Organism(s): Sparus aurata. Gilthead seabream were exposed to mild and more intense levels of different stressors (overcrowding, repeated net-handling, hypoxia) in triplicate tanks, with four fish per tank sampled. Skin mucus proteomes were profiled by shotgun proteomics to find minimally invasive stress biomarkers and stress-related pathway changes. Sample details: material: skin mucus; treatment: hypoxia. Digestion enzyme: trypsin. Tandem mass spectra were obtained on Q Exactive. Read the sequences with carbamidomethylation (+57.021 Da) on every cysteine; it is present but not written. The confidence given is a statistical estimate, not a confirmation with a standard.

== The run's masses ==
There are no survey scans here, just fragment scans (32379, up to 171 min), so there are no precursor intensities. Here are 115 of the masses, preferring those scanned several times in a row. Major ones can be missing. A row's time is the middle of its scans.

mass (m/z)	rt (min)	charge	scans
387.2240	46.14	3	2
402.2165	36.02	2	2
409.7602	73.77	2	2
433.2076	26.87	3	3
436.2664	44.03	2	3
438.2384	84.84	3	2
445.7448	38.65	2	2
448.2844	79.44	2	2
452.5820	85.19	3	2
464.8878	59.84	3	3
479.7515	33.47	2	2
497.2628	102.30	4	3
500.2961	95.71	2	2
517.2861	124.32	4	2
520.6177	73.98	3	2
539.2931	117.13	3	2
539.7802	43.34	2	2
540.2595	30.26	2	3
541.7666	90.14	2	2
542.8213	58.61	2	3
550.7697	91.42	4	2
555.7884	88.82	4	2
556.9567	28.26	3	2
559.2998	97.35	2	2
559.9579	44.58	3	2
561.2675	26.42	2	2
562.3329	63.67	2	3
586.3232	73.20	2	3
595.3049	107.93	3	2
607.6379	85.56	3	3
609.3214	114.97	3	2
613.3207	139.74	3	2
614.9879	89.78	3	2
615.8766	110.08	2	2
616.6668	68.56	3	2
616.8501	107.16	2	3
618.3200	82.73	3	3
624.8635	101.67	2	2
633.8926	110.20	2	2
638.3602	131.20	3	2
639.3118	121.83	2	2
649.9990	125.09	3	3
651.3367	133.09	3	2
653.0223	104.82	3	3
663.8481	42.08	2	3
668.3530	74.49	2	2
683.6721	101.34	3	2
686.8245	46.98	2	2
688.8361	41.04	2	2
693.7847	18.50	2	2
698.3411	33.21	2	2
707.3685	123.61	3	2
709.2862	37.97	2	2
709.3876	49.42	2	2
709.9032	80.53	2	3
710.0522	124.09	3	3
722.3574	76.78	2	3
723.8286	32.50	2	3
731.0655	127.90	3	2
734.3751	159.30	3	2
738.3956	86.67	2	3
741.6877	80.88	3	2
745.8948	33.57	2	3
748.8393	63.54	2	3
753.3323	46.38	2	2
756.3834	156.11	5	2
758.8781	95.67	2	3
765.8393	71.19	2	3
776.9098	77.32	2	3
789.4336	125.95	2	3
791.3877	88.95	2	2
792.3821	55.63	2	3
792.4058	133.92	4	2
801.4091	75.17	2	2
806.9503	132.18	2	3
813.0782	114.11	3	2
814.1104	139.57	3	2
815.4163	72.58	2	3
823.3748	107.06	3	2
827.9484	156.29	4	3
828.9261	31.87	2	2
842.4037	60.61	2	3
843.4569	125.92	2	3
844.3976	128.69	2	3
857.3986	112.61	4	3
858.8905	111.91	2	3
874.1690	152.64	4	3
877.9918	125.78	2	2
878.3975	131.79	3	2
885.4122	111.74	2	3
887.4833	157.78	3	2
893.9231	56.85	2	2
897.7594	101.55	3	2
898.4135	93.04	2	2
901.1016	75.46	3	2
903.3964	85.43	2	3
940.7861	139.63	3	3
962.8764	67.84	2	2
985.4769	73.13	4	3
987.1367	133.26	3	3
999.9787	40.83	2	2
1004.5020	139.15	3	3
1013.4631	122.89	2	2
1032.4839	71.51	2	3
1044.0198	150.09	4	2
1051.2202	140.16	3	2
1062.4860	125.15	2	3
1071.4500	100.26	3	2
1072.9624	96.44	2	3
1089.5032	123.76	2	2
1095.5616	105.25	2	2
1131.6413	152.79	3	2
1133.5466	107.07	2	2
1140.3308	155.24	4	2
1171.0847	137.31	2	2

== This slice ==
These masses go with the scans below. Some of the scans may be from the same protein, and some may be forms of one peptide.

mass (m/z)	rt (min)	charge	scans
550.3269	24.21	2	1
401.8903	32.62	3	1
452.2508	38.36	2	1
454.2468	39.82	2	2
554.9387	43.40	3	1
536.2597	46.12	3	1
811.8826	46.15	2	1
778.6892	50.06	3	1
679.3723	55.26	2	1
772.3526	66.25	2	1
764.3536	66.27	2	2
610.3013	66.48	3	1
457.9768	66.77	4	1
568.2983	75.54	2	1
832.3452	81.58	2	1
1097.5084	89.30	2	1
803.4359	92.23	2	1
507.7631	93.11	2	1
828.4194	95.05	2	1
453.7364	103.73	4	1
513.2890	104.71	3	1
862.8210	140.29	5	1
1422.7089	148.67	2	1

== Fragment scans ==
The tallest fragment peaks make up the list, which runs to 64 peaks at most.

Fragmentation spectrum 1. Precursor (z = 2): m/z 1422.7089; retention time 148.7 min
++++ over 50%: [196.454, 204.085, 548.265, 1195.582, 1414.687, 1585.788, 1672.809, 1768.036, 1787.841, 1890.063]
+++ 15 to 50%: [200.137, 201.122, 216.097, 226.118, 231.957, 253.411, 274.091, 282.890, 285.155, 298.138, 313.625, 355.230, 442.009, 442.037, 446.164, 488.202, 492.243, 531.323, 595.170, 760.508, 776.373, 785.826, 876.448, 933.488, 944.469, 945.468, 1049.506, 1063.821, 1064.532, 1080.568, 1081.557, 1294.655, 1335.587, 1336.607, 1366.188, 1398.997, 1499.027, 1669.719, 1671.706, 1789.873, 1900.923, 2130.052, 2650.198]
Interpretation: DGNGFLINLIDSPGHVDFSSEVTAALR - 90%
Protein: Elongation factor 2 (EEF2, A0A671UK57)
Fragment assignments:
m/z 531.323: y5
m/z 933.488: y9
m/z 1080.568: y10
m/z 1195.582: y11
m/z 1294.655: y12
m/z 1585.788: y15
m/z 1672.809: y16
m/z 1787.841: y17
m/z 1900.923: y18
m/z 1064.532: y20(2+)
m/z 944.469: b9
m/z 1414.687: y13-NH3

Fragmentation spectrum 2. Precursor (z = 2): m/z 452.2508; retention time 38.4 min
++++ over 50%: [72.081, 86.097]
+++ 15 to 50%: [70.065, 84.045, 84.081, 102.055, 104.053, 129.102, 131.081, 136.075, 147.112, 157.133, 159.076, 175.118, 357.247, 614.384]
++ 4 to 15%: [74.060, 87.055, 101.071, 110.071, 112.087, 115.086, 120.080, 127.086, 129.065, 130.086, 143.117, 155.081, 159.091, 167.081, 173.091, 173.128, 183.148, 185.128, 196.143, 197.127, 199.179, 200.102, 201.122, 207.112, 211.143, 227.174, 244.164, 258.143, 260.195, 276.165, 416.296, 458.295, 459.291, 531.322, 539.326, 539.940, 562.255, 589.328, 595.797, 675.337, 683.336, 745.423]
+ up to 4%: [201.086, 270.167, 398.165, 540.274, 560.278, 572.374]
Interpretation: SAMGVTPLK - 99%
Protein: Aminopeptidase (ERAP1, A0A671WWM2)
Fragment assignments:
m/z 147.112: y1
m/z 260.195: y2
m/z 357.247: y3
m/z 458.295: y4
m/z 614.384: y6
m/z 745.423: y7
m/z 159.076: b2
m/z 129.102: y1-H2O
m/z 130.086: y1-NH3
m/z 131.081: a2
m/z 173.128: int VT-CO
m/z 183.148: int PL-CO
m/z 201.122: int VT
m/z 211.143: int PL
m/z 258.143: int GVT
m/z 70.065: immonium P
m/z 72.081: immonium V
m/z 74.060: immonium T
m/z 84.081: immonium K-NH3
m/z 86.097: immonium L/I
m/z 104.053: immonium M

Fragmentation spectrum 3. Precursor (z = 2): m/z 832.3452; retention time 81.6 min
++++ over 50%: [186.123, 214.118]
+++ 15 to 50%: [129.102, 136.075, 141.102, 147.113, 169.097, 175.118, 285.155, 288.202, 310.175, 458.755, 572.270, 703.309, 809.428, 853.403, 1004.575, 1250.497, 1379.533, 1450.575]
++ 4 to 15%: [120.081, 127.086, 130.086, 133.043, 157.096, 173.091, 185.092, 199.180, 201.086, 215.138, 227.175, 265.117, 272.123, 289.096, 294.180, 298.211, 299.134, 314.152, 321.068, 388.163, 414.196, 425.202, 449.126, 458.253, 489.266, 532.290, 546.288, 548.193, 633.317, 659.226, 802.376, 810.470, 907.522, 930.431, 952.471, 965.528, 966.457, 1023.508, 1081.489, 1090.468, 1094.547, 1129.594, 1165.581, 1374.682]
Interpretation: NVAECCQVMFDYK - 90%
Protein: SH3 domain containing 21 (sh3d21, A0A671XET6)
Fragment assignments:
m/z 147.113: y1
m/z 310.175: y2
m/z 425.202: y3
m/z 572.270: y4
m/z 703.309: y5
m/z 802.376: y6
m/z 930.431: y7
m/z 1090.468: y8
m/z 1250.497: y9
m/z 1379.533: y10
m/z 1450.575: y11
m/z 214.118: b2
m/z 285.155: b3
m/z 414.196: b4
m/z 129.102: y1-H2O
m/z 130.086: y1-NH3
m/z 186.123: a2
m/z 173.091: int AE-CO
m/z 201.086: int AE
m/z 289.096: int CQ
m/z 321.068: int CC
m/z 388.163: int CQV
m/z 449.126: int CCQ
m/z 548.193: int CCQV
m/z 120.081: immonium F
m/z 133.043: immonium C(cam)
m/z 136.075: immonium Y

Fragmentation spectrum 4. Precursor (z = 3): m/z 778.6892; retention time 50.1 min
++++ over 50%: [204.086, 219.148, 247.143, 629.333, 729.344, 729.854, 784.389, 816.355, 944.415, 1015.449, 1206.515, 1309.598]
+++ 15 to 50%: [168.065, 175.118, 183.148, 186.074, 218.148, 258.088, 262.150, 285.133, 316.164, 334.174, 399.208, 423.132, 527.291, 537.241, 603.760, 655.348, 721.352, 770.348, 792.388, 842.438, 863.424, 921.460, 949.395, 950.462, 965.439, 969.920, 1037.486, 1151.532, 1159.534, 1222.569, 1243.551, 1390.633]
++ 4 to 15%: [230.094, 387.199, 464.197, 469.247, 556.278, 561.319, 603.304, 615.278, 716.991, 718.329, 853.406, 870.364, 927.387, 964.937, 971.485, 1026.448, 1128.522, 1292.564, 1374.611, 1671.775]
Interpretation: RNPTSVECFDLAQSNSEHSR - 99%
Protein: Phosphoribosylformylglycinamidine synthase (PFAS, A0A671VX58)
Fragment assignments:
m/z 175.118: y1
m/z 262.150: y2
m/z 399.208: y3
m/z 615.278: y5
m/z 816.355: y7
m/z 1015.449: y9
m/z 1128.522: y10
m/z 1243.551: y11
m/z 469.247: b4
m/z 556.278: b5
m/z 655.348: b6
m/z 784.389: b7
m/z 944.415: b8
m/z 1206.515: b10
m/z 603.760: b10(2+)
m/z 1390.633: b12
m/z 927.387: b8-NH3
m/z 464.197: b8-NH3(2+)
m/z 537.241: b9-H2O(2+)
m/z 423.132: int CFD

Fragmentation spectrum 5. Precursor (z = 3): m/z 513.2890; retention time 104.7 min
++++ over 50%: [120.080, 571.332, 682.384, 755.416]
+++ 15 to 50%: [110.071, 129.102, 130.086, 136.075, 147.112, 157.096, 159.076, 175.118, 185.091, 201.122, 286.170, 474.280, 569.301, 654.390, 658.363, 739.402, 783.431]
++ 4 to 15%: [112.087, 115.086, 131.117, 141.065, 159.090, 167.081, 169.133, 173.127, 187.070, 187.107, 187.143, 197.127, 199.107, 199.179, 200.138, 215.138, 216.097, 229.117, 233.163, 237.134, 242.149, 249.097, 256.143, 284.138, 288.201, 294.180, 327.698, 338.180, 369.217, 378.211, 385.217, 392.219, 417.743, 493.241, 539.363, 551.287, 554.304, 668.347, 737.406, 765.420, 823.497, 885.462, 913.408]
Interpretation: DLRPSLTPSPWLR - 99%
Protein: Phosphoribosylformylglycinamidine synthase (PFAS, A0A671VX58)
Fragment assignments:
m/z 175.118: y1
m/z 288.201: y2
m/z 474.280: y3
m/z 571.332: y4
m/z 286.170: y4(2+)
m/z 658.363: y5
m/z 755.416: y6
m/z 378.211: y6(2+)
m/z 229.117: b2
m/z 385.217: b3
m/z 569.301: b5
m/z 682.384: b6
m/z 783.431: b7
m/z 392.219: b7(2+)
m/z 554.304: y4-NH3
m/z 737.406: y6-H2O
m/z 551.287: b5-H2O
m/z 765.420: b7-H2O
m/z 201.122: a2
m/z 654.390: a6
m/z 157.096: int PS-CO
m/z 167.081: int PS-H2O
m/z 185.091: int PS
m/z 187.143: int LT-CO
m/z 197.127: int LT-H2O
m/z 199.107: int TP
m/z 215.138: int LT
m/z 256.143: int PW-CO
m/z 284.138: int PW
m/z 112.087: immonium R-NH3
m/z 159.090: immonium W

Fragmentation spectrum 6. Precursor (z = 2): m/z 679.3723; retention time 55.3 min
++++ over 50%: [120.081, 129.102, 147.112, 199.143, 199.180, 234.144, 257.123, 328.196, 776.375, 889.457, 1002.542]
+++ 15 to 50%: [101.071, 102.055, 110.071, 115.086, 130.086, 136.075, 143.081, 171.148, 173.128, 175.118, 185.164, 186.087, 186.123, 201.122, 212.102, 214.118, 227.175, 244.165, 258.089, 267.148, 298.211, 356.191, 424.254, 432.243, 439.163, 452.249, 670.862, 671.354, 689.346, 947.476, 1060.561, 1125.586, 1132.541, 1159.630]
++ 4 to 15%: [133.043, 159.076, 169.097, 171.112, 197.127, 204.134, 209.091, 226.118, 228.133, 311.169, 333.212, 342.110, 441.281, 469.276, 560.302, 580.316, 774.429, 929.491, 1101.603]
Interpretation: AANVLLSEQGEVK - 99%
Protein: a variant or close relative of non-specific serine/threonine protein kinase (stk26, A0A671TNA9)
Fragment assignments:
m/z 147.112: y1
m/z 432.243: y4
m/z 560.302: y5
m/z 689.346: y6
m/z 776.375: y7
m/z 889.457: y8
m/z 1002.542: y9
m/z 1101.603: y10
m/z 143.081: b2
m/z 257.123: b3
m/z 356.191: b4
m/z 469.276: b5
m/z 129.102: y1-H2O
m/z 130.086: y1-NH3
m/z 452.249: b5-NH3
m/z 115.086: a2
m/z 328.196: a4
m/z 441.281: a5
m/z 101.071: immonium Q
m/z 102.055: immonium E

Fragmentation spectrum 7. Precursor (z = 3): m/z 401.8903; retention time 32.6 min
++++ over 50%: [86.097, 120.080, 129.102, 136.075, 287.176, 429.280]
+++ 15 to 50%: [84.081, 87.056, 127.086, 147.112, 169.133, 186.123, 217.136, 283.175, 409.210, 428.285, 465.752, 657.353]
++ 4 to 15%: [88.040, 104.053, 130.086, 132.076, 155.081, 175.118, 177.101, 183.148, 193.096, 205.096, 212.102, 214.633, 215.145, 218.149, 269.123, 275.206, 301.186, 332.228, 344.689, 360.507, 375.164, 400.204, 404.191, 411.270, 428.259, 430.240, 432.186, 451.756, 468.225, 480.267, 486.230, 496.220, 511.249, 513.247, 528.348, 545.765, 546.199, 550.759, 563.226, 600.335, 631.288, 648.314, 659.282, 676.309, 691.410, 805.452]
Interpretation: IMGPNYVPGKK - 99%
Protein: Elongation factor 2 (EEF2, A0A671UK57)
Fragment assignments:
m/z 147.112: y1
m/z 275.206: y2
m/z 332.228: y3
m/z 429.280: y4
m/z 215.145: y4(2+)
m/z 528.348: y5
m/z 691.410: y6
m/z 805.452: y7
m/z 451.756: y8(2+)
m/z 480.267: y9(2+)
m/z 513.247: b5
m/z 676.309: b6
m/z 129.102: y1-H2O
m/z 130.086: y1-NH3
m/z 411.270: y4-H2O
m/z 496.220: b5-NH3
m/z 659.282: b6-NH3
m/z 217.136: a2
m/z 648.314: a6
m/z 269.123: int GPN
m/z 283.175: int PGK
m/z 375.164: int PNY
m/z 432.186: int GPNY
m/z 84.081: immonium K-NH3
m/z 86.097: immonium L/I
m/z 87.056: immonium N
m/z 104.053: immonium M
m/z 136.075: immonium Y

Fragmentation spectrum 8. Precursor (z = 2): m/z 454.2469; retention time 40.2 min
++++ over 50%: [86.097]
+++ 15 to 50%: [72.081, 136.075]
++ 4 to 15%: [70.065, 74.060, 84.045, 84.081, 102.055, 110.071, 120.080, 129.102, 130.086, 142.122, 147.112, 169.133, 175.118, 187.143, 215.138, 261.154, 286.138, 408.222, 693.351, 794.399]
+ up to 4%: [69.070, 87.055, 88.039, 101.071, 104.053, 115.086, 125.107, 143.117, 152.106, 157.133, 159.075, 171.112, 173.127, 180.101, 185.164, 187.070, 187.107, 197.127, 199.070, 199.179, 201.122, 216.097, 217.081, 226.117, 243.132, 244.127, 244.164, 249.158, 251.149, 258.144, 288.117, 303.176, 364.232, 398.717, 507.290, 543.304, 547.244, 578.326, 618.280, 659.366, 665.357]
Interpretation: LTDAVFNK - 99%
Protein: SH3 domain containing 21 (sh3d21, A0A671XET6)
Fragment assignments:
m/z 147.112: y1
m/z 261.154: y2
m/z 408.222: y3
m/z 507.290: y4
m/z 578.326: y5
m/z 693.351: y6
m/z 794.399: y7
m/z 215.138: b2
m/z 129.102: y1-H2O
m/z 130.086: y1-NH3
m/z 244.127: y2-NH3
m/z 197.127: b2-H2O
m/z 187.143: a2
m/z 143.117: int AV-CO
m/z 159.075: int DA-CO
m/z 171.112: int AV
m/z 187.070: int DA
m/z 199.070: int TD-H2O
m/z 217.081: int TD
m/z 286.138: int DAV
m/z 288.117: int TDA
m/z 72.081: immonium V
m/z 74.060: immonium T
m/z 84.081: immonium K-NH3
m/z 86.097: immonium L/I
m/z 87.055: immonium N
m/z 88.039: immonium D
m/z 120.080: immonium F

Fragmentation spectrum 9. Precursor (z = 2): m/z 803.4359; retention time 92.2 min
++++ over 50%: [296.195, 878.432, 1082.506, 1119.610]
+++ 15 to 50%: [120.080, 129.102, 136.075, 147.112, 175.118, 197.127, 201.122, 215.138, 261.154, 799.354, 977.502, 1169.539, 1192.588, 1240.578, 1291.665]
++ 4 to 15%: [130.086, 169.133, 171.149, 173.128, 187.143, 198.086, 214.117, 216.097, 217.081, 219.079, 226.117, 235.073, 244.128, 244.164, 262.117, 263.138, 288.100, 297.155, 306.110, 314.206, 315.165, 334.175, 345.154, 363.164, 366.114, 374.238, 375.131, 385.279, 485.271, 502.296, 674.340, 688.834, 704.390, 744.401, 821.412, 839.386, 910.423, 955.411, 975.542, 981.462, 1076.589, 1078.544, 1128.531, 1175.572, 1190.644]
Interpretation: unidentified
A peptide near this m/z would explain some peaks: MSM(ox)ASPSVGSMFMAR [z=2] - y1 175.118, b2 219.079, b3 366.114, y7 799.354, y10 1082.506, y11 1169.539, y12 1240.578

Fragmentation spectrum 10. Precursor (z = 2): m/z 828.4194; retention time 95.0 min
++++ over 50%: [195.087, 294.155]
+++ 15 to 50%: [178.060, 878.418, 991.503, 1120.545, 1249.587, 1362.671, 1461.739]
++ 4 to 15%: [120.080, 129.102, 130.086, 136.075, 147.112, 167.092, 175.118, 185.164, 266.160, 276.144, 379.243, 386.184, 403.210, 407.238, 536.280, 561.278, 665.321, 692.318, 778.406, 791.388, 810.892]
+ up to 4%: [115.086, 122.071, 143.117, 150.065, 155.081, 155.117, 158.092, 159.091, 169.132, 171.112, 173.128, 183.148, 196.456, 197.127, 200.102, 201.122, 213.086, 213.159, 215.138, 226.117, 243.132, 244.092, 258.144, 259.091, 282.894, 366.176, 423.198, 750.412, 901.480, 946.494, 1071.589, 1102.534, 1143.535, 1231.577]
Interpretation: GHVIEEISVMGTPMR - 99%
Protein: Elongation factor 2 (EEF2, A0A671UK57)
Fragment assignments:
m/z 175.118: y1
m/z 403.210: y3
m/z 561.278: y5
m/z 692.318: y6
m/z 791.388: y7
m/z 878.418: y8
m/z 991.503: y9
m/z 1120.545: y10
m/z 1249.587: y11
m/z 1362.671: y12
m/z 1461.739: y13
m/z 195.087: b2
m/z 294.155: b3
m/z 407.238: b4
m/z 536.280: b5
m/z 665.321: b6
m/z 778.406: b7
m/z 158.092: y1-NH3
m/z 386.184: y3-NH3
m/z 1102.534: y10-H2O
m/z 1231.577: y11-H2O
m/z 276.144: b3-H2O
m/z 946.494: b9-H2O
m/z 167.092: a2
m/z 266.160: a3
m/z 379.243: a4
m/z 750.412: a7
m/z 173.128: int IS-CO
m/z 185.164: int VI-CO
m/z 201.122: int IS
m/z 213.159: int VI
m/z 215.138: int IE-CO
m/z 243.132: int IE
m/z 259.091: int EE

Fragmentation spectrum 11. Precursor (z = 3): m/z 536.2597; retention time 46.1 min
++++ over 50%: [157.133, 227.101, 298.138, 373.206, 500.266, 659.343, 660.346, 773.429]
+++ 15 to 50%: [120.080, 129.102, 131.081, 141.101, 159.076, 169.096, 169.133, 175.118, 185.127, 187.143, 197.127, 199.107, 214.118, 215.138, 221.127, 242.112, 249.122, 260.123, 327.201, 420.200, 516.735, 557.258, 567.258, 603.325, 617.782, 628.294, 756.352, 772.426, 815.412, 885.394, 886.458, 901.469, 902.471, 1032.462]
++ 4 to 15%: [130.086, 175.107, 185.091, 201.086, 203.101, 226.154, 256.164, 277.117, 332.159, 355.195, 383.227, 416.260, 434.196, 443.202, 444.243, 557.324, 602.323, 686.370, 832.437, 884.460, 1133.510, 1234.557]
Interpretation: TGTITTFEQAHNMR - 99%
Protein: Elongation factor 2 (EEF2, A0A671UK57)
Fragment assignments:
m/z 175.118: y1
m/z 420.200: y3
m/z 557.258: y4
m/z 628.294: y5
m/z 756.352: y6
m/z 885.394: y7
m/z 443.202: y7(2+)
m/z 1032.462: y8
m/z 516.735: y8(2+)
m/z 1133.510: y9
m/z 567.258: y9(2+)
m/z 1234.557: y10
m/z 617.782: y10(2+)
m/z 159.076: b2
m/z 260.123: b3
m/z 373.206: b4
m/z 434.196: y7-H2O(2+)
m/z 242.112: b3-H2O
m/z 355.195: b4-H2O
m/z 131.081: a2
m/z 120.080: immonium F
Looks chimeric with: APEIGGEALGR [z=2] - b2 169.096, b3 298.138, y4 416.260, y6 602.323, y7 659.343, y8 772.426, y9 901.469

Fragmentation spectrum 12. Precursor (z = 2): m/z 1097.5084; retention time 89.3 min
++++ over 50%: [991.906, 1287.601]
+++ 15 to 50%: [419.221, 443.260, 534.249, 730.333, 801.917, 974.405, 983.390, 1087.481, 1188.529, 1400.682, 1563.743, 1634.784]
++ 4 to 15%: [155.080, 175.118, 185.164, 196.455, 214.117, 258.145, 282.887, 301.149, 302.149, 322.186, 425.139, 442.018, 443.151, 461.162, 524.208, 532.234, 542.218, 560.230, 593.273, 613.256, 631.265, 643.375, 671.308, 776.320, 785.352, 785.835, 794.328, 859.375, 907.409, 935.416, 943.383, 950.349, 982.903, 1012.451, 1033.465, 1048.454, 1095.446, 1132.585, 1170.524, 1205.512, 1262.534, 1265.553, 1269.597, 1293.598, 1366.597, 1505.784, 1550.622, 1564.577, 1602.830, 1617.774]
Interpretation: DGSSGGVAYIVTIDEHSTEEK - 99%
Protein: Proteasome subunit beta (PSMB9, A0A671XE06)
Fragment assignments:
m/z 593.273: y5
m/z 730.333: y6
m/z 859.375: y7
m/z 974.405: y8
m/z 1087.481: y9
m/z 1188.529: y10
m/z 1287.601: y11
m/z 1400.682: y12
m/z 1563.743: y13
m/z 1634.784: y14
m/z 461.162: b6
m/z 560.230: b7
m/z 631.265: b8
m/z 794.328: b9
m/z 907.409: b10
m/z 258.145: y2-H2O
m/z 1170.524: y10-H2O
m/z 1269.597: y11-H2O
m/z 1617.774: y14-NH3
m/z 443.151: b6-H2O
m/z 542.218: b7-H2O
m/z 613.256: b8-H2O
m/z 776.320: b9-H2O
m/z 532.234: a7
m/z 214.117: int GGV
m/z 301.149: int SGGV

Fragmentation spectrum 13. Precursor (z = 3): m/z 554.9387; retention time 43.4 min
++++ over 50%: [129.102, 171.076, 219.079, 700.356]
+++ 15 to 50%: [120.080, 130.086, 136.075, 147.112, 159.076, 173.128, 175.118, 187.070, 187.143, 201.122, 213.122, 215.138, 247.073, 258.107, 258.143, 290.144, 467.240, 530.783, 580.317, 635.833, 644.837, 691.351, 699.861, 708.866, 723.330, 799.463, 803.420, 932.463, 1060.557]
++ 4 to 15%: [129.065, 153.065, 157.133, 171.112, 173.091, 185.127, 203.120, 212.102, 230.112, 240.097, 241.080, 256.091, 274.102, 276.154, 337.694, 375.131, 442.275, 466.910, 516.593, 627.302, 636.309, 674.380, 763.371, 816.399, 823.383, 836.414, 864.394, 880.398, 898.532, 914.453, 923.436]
Interpretation: DMQEVKEELREEK - 99%
Protein: SH3 domain containing 21 (sh3d21, A0A671XET6)
Fragment assignments:
m/z 147.112: y1
m/z 276.154: y2
m/z 674.380: y5
m/z 337.694: y5(2+)
m/z 803.420: y6
m/z 932.463: y7
m/z 1060.557: y8
m/z 530.783: y8(2+)
m/z 580.317: y9(2+)
m/z 644.837: y10(2+)
m/z 708.866: y11(2+)
m/z 516.593: y12(3+)
m/z 247.073: b2
m/z 375.131: b3
m/z 129.102: y1-H2O
m/z 130.086: y1-NH3
m/z 258.143: y2-H2O
m/z 914.453: y7-H2O
m/z 635.833: y10-H2O(2+)
m/z 699.861: y11-H2O(2+)
m/z 700.356: y11-NH3(2+)
m/z 219.079: a2
m/z 230.112: int QE-CO
m/z 240.097: int QE-H2O
m/z 258.107: int QE

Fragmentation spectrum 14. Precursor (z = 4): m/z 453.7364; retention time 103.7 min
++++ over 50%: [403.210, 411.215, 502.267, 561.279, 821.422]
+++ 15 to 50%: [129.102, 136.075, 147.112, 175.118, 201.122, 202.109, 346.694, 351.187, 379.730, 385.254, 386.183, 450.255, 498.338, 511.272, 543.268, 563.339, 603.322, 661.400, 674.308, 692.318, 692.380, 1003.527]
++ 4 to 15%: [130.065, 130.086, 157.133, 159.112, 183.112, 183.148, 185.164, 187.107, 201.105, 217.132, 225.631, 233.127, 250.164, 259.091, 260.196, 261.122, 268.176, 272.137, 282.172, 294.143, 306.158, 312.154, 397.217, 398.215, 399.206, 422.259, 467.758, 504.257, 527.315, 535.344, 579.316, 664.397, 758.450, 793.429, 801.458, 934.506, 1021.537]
Compared with scan 10, the neutral mass is about 156.09 Da heavier. The peaks in common include that scan's y1, y3, y5 and y6. Moved by the same mass: scan 10's b2 to 351.187 (b3 here), b3 to 450.255 (b4 here), b4 to 563.339 (b5 here), b5 to 692.380 (b6 here), b6 to 821.422 (b7 here).
Interpretation: RGHVIEEISVMGTPMR - 99%
Protein: Elongation factor 2 (EEF2, A0A671UK57)
Fragment assignments:
m/z 175.118: y1
m/z 306.158: y2
m/z 403.210: y3
m/z 202.109: y3(2+)
m/z 504.257: y4
m/z 561.279: y5
m/z 692.318: y6
m/z 351.187: b3
m/z 450.255: b4
m/z 225.631: b4(2+)
m/z 563.339: b5
m/z 282.172: b5(2+)
m/z 692.380: b6
m/z 346.694: b6(2+)
m/z 821.422: b7
m/z 411.215: b7(2+)
m/z 934.506: b8
m/z 467.758: b8(2+)
m/z 1021.537: b9
m/z 511.272: b9(2+)
m/z 386.183: y3-NH3
m/z 543.268: y5-H2O
m/z 272.137: y5-H2O(2+)
m/z 674.308: y6-H2O
m/z 1003.527: b9-H2O
m/z 502.267: b9-H2O(2+)
m/z 422.259: a4
m/z 535.344: a5
m/z 793.429: a7
m/z 159.112: int SV-CO
m/z 183.112: int IS-H2O
m/z 187.107: int SV
m/z 201.122: int IS
m/z 259.091: int EE

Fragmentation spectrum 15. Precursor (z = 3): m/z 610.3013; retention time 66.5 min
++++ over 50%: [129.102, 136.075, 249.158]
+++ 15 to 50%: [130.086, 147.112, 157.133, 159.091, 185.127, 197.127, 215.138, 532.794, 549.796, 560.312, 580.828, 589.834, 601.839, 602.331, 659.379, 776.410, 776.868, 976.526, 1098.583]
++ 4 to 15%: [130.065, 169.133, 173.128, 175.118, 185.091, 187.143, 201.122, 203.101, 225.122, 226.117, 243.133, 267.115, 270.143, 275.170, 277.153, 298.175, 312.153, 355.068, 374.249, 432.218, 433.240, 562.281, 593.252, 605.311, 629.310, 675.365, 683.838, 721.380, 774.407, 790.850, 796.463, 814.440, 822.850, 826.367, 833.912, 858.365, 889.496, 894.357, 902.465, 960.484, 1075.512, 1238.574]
Interpretation: YLADKYDWDVGEARK - 99%
Protein: Elongation factor 2 (EEF2, A0A671UK57)
Fragment assignments:
m/z 147.112: y1
m/z 374.249: y3
m/z 560.312: y5
m/z 659.379: y6
m/z 774.407: y7
m/z 960.484: y8
m/z 1075.512: y9
m/z 1238.574: y10
m/z 683.838: y11(2+)
m/z 776.868: y13(2+)
m/z 277.153: b2
m/z 129.102: y1-H2O
m/z 130.086: y1-NH3
m/z 249.158: a2
m/z 136.075: immonium Y
m/z 159.091: immonium W
Looks chimeric with: ELSITLESAQK [z=2] - b2 243.133, y2 275.170, y4 433.240, y5 562.281, y6 675.365, y7 776.410, y8 889.496, y9 976.526

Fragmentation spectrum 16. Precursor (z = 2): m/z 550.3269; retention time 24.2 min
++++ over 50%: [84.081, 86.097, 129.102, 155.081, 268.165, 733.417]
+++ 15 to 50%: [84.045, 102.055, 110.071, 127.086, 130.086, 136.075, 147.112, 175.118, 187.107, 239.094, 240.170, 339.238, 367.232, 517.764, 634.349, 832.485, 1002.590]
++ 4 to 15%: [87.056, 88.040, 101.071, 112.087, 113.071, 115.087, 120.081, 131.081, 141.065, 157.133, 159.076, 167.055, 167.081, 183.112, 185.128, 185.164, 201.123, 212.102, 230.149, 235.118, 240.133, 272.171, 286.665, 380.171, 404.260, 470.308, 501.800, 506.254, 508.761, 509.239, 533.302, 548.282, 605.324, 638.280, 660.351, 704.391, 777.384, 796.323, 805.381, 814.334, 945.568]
Interpretation: PGIVVTETRK - 99%
Protein: Elongation factor 2 (EEF2, A0A671UK57)
Fragment assignments:
m/z 147.112: y1
m/z 404.260: y3
m/z 533.302: y4
m/z 634.349: y5
m/z 733.417: y6
m/z 832.485: y7
m/z 945.568: y8
m/z 1002.590: y9
m/z 501.800: y9(2+)
m/z 155.081: b2
m/z 268.165: b3
m/z 367.232: b4
m/z 129.102: y1-H2O
m/z 130.086: y1-NH3
m/z 127.086: a2
m/z 240.170: a3
m/z 339.238: a4
m/z 183.112: int VT-H2O
m/z 201.123: int VT
m/z 84.045: immonium E-H2O
m/z 84.081: immonium K-NH3
m/z 86.097: immonium L/I
m/z 102.055: immonium E
m/z 112.087: immonium R-NH3

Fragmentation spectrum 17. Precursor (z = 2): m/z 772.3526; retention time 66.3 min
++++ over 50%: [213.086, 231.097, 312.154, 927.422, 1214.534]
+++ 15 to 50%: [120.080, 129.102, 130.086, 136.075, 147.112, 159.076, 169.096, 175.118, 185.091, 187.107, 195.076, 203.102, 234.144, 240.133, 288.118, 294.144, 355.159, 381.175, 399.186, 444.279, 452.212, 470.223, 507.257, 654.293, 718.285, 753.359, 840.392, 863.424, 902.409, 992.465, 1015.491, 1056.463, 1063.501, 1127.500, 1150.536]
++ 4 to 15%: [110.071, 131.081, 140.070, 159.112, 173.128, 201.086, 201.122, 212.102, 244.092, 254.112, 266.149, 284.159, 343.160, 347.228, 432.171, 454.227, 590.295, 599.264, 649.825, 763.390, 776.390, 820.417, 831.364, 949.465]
Interpretation: ETVSAESSVM(ox)CLSK - 99%
Protein: Elongation factor 2 (EEF2, A0A671UK57)
Fragment assignments:
m/z 147.112: y1
m/z 234.144: y2
m/z 347.228: y3
m/z 507.257: y4
m/z 654.293: y5
m/z 753.359: y6
m/z 840.392: y7
m/z 927.422: y8
m/z 1056.463: y9
m/z 1127.500: y10
m/z 1214.534: y11
m/z 231.097: b2
m/z 129.102: y1-H2O
m/z 130.086: y1-NH3
m/z 590.295: y5-CH4SO
m/z 776.390: y7-CH4SO
m/z 863.424: y8-CH4SO
m/z 992.465: y9-CH4SO
m/z 1063.501: y10-CH4SO
m/z 1150.536: y11-CH4SO
m/z 213.086: b2-H2O
m/z 312.154: b3-H2O
m/z 399.186: b4-H2O
m/z 470.223: b5-H2O
m/z 599.264: b6-H2O
m/z 203.102: a2
m/z 131.081: int SA-CO
m/z 159.076: int SA
m/z 159.112: int VS-CO
m/z 169.096: int VS-H2O
m/z 173.128: int TV-CO
m/z 187.107: int VS
m/z 201.086: int AE
m/z 201.122: int TV
m/z 288.118: int SAE

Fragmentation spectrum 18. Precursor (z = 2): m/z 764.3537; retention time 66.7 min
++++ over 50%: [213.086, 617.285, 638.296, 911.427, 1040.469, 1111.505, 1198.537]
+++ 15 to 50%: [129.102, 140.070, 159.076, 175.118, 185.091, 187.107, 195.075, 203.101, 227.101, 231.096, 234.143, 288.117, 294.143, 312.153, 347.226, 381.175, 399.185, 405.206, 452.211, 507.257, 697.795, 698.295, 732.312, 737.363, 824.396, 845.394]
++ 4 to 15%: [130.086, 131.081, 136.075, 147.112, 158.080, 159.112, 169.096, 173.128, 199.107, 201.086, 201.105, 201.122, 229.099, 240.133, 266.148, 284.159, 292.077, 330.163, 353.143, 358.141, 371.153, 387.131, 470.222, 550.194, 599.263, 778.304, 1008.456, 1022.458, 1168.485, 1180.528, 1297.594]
Compared with scan 17, the neutral mass is about 16.00 Da lighter. The peaks in common include scan 17's b2, y1, y2, y3 and y4. Shifted by that mass: scan 17's y5 to 638.296, y6 to 737.363, y7 to 824.396, y8 to 911.427, y9 to 1040.469.
Interpretation: ETVSAESSVMCLSK - 99%
Protein: Elongation factor 2 (EEF2, A0A671UK57)
Fragment assignments:
m/z 147.112: y1
m/z 234.143: y2
m/z 347.226: y3
m/z 507.257: y4
m/z 638.296: y5
m/z 737.363: y6
m/z 824.396: y7
m/z 911.427: y8
m/z 1040.469: y9
m/z 1111.505: y10
m/z 1198.537: y11
m/z 1297.594: y12
m/z 231.096: b2
m/z 330.163: b3
m/z 129.102: y1-H2O
m/z 130.086: y1-NH3
m/z 1022.458: y9-H2O
m/z 1180.528: y11-H2O
m/z 213.086: b2-H2O
m/z 312.153: b3-H2O
m/z 399.185: b4-H2O
m/z 470.222: b5-H2O
m/z 599.263: b6-H2O
m/z 203.101: a2
m/z 131.081: int SA-CO
m/z 159.076: int SA
m/z 159.112: int VS-CO
m/z 169.096: int VS-H2O
m/z 173.128: int TV-CO
m/z 187.107: int VS
m/z 201.086: int AE
m/z 201.122: int TV
m/z 288.117: int SAE
m/z 292.077: int MC
Looks chimeric with: MPECYLDPDTER [z=2] - y1 175.118, b2 229.099, b3 358.141, y3 405.206, y5 617.285, y6 732.312, y7 845.394, y8 1008.456, y9 1168.485

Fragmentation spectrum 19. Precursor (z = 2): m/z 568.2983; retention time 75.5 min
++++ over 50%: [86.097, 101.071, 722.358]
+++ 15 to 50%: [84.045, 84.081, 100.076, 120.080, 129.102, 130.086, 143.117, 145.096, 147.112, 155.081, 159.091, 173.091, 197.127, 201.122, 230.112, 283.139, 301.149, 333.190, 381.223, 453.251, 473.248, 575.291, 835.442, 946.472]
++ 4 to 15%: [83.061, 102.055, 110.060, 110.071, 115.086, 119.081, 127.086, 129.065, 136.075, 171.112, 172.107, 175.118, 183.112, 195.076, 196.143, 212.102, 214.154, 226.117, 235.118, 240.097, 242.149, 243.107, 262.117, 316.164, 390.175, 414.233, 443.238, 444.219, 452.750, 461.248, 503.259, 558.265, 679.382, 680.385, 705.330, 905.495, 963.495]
Interpretation: ATQLFNQWK - 99%
Protein: Aminopeptidase (ERAP1, A0A671WWM2)
Fragment assignments:
m/z 147.112: y1
m/z 333.190: y2
m/z 461.248: y3
m/z 575.291: y4
m/z 722.358: y5
m/z 835.442: y6
m/z 963.495: y7
m/z 173.091: b2
m/z 301.149: b3
m/z 414.233: b4
m/z 129.102: y1-H2O
m/z 130.086: y1-NH3
m/z 316.164: y2-NH3
m/z 443.238: y3-H2O
m/z 444.219: y3-NH3
m/z 558.265: y4-NH3
m/z 705.330: y5-NH3
m/z 946.472: y7-NH3
m/z 155.081: b2-H2O
m/z 283.139: b3-H2O
m/z 145.096: a2
m/z 212.102: int TQ-H2O
m/z 214.154: int QL-CO
m/z 230.112: int TQ
m/z 242.149: int QL
m/z 243.107: int NQ
m/z 262.117: int FN
m/z 390.175: int FNQ
m/z 503.259: int QLFN
m/z 84.045: immonium Q-NH3
m/z 84.081: immonium K-NH3
m/z 86.097: immonium L/I
m/z 101.071: immonium Q
m/z 120.080: immonium F
m/z 159.091: immonium W

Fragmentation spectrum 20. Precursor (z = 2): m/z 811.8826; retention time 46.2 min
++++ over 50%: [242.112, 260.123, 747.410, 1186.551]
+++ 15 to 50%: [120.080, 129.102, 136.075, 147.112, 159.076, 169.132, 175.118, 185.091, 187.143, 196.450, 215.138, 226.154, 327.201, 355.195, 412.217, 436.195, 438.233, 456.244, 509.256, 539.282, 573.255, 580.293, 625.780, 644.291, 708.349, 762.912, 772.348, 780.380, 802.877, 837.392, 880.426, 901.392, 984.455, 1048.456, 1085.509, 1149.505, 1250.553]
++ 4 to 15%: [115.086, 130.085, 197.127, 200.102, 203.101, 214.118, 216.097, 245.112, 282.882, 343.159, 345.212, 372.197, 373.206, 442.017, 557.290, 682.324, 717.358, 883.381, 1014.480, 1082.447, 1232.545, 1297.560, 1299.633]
Relative to scan 11, this peptide measures about 15.99 Da heavier. Recurring here: that scan's b2, b3, b4 and y1. Shifted by that mass: that scan's y3 to 436.195, y4 to 573.255, y5 to 644.291, y6 to 772.348, y7 to 901.392.
Interpretation: TGTITTFEQAHNM(ox)R - 99%
Protein: Elongation factor 2 (EEF2, A0A671UK57)
Fragment assignments:
m/z 175.118: y1
m/z 436.195: y3
m/z 573.255: y4
m/z 644.291: y5
m/z 772.348: y6
m/z 901.392: y7
m/z 1048.456: y8
m/z 1149.505: y9
m/z 1250.553: y10
m/z 625.780: y10(2+)
m/z 682.324: y11(2+)
m/z 159.076: b2
m/z 260.123: b3
m/z 373.206: b4
m/z 372.197: y3-CH4SO
m/z 509.256: y4-CH4SO
m/z 580.293: y5-CH4SO
m/z 708.349: y6-CH4SO
m/z 837.392: y7-CH4SO
m/z 883.381: y7-H2O
m/z 984.455: y8-CH4SO
m/z 1085.509: y9-CH4SO
m/z 1186.551: y10-CH4SO
m/z 1232.545: y10-H2O
m/z 1299.633: y11-CH4SO
m/z 242.112: b3-H2O
m/z 355.195: b4-H2O
m/z 456.244: b5-H2O
m/z 557.290: b6-H2O
m/z 345.212: a4
m/z 802.877: precursor-H2O(2+)
m/z 185.091: int TT-H2O
m/z 187.143: int TI-CO
m/z 197.127: int TI-H2O
m/z 200.102: int QA
m/z 203.101: int TT
m/z 215.138: int TI
m/z 120.080: immonium F

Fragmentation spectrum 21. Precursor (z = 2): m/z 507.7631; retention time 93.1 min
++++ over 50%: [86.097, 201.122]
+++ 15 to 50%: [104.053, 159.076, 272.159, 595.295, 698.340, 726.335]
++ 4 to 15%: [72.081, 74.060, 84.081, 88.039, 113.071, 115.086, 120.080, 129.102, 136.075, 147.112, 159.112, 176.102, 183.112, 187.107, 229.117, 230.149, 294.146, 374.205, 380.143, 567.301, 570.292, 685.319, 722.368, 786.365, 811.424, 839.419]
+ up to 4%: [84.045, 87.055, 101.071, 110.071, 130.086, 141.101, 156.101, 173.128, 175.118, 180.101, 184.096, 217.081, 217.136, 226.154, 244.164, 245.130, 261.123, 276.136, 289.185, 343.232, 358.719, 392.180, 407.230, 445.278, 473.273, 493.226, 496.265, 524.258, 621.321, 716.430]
Interpretation: no confident match

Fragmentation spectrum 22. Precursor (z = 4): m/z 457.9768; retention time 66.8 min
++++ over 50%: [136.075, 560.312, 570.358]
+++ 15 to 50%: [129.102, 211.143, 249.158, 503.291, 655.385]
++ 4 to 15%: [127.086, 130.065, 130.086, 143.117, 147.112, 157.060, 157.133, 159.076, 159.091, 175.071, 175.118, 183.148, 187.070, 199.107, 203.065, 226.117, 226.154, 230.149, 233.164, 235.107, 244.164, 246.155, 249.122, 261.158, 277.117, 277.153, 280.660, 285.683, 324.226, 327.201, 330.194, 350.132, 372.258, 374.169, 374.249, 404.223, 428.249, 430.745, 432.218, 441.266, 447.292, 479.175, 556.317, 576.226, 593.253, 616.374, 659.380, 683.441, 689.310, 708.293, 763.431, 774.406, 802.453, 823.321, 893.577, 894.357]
The same neutral mass as scan 15, in a different charge state and at about the same time. The peaks in common include scan 15's b2, y1, y3, y5, y6 and y7.
Interpretation: YLADKYDWDVGEARK - 99%
Protein: Elongation factor 2 (EEF2, A0A671UK57)
Fragment assignments:
m/z 147.112: y1
m/z 374.249: y3
m/z 503.291: y4
m/z 560.312: y5
m/z 280.660: y5(2+)
m/z 659.380: y6
m/z 330.194: y6(2+)
m/z 774.406: y7
m/z 277.153: b2
m/z 129.102: y1-H2O
m/z 130.086: y1-NH3
m/z 249.158: a2
m/z 428.249: int LADK
m/z 136.075: immonium Y
m/z 159.091: immonium W

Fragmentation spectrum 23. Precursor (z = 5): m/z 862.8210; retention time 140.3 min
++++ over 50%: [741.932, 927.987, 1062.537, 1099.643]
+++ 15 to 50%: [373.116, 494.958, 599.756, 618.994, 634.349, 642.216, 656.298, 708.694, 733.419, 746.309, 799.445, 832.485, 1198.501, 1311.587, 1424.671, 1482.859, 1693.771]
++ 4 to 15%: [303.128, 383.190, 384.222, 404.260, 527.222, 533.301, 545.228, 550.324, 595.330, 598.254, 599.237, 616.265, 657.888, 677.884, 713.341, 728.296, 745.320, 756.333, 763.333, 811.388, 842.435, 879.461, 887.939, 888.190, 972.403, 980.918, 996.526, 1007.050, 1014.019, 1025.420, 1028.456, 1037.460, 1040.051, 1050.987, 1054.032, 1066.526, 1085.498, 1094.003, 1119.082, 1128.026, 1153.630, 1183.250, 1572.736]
Relative to scan 16, this peptide measures about 3210.43 Da heavier. Recurring here: scan 16's y3, y4, y5, y6 and y7.
Interpretation: SNTGGQAFPQCVFDHWQILPGDPCDPASKPGIVVTETRK - 99%
Protein: Elongation factor 2 (EEF2, A0A671UK57)
Fragment assignments:
m/z 404.260: y3
m/z 533.301: y4
m/z 634.349: y5
m/z 733.419: y6
m/z 832.485: y7
m/z 1099.643: y10
m/z 550.324: y10(2+)
m/z 657.888: y12(2+)
m/z 1482.859: y14
m/z 741.932: y14(2+)
m/z 494.958: y14(3+)
m/z 799.445: y15(2+)
m/z 879.461: y16(2+)
m/z 927.987: y17(2+)
m/z 618.994: y17(3+)
m/z 1014.019: y19(2+)
m/z 1062.537: y20(2+)
m/z 708.694: y20(3+)
m/z 1119.082: y21(2+)
m/z 1183.250: y31(3+)
m/z 303.128: b3
m/z 545.228: b6
m/z 616.265: b7
m/z 763.333: b8
m/z 980.918: b17(2+)
m/z 1037.460: b18(2+)
m/z 1094.003: b19(2+)
m/z 1054.032: y20-NH3(2+)
m/z 527.222: b6-H2O
m/z 598.254: b7-H2O
m/z 599.237: b7-NH3
m/z 745.320: b8-H2O
m/z 746.309: b8-NH3
m/z 972.403: b17-NH3(2+)
m/z 1028.456: b18-H2O(2+)
m/z 1085.498: b19-NH3(2+)
m/z 373.116: int DPC
m/z 383.190: int LPGD
m/z 384.222: int PASK
m/z 642.216: int PGDPCD

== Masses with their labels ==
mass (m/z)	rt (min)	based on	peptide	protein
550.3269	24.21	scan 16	PGIVVTETRK	EEF2
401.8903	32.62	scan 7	IMGPNYVPGKK	EEF2
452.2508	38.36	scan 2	SAMGVTPLK	ERAP1
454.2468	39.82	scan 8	LTDAVFNK	sh3d21
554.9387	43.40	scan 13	DMQEVKEELREEK	sh3d21
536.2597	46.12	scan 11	TGTITTFEQAHNMR	EEF2
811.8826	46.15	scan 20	TGTITTFEQAHNM(ox)R	EEF2
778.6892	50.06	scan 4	RNPTSVECFDLAQSNSEHSR	PFAS
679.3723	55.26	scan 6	AANVLLSEQGEVK	a variant or close relative of stk26
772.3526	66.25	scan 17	ETVSAESSVM(ox)CLSK	EEF2
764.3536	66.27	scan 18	ETVSAESSVMCLSK	EEF2
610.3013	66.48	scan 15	YLADKYDWDVGEARK	EEF2
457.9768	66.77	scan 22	YLADKYDWDVGEARK	EEF2
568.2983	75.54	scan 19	ATQLFNQWK	ERAP1
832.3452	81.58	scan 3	NVAECCQVMFDYK	sh3d21
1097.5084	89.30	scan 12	DGSSGGVAYIVTIDEHSTEEK	PSMB9
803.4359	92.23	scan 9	unknown	-
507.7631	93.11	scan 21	unknown	-
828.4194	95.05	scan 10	GHVIEEISVMGTPMR	EEF2
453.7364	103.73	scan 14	RGHVIEEISVMGTPMR	EEF2
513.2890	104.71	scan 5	DLRPSLTPSPWLR	PFAS
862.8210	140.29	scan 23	SNTGGQAFPQCVFDHWQILPGDPCDPASKPGIVVTETRK	EEF2
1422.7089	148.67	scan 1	DGNGFLINLIDSPGHVDFSSEVTAALR	EEF2

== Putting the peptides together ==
- Scans 1, 7, 10, 11, 14, 15, 16, 17, 18, 20, 22 and 23: 9 peptides of Elongation factor 2 (EEF2, A0A671UK57). These scans cover residues 96-122, 431-441, 484-497, 583-596, 636-650, 769-784 and 804-842 of its 860 residues.
- Scans 2 and 19: 2 peptides of Aminopeptidase (ERAP1, A0A671WWM2). These scans cover residues 741-749 and 797-805 of its 940 residues.
- Scans 3, 8 and 13: 3 peptides of SH3 domain containing 21 (sh3d21, A0A671XET6). These scans cover residues 153-160, 174-186 and 465-477 of its 494 residues.
- Scans 4 and 5: 2 peptides of Phosphoribosylformylglycinamidine synthase (PFAS, A0A671VX58). These scans cover residues 272-291 and 1357-1369 of its 1382 residues.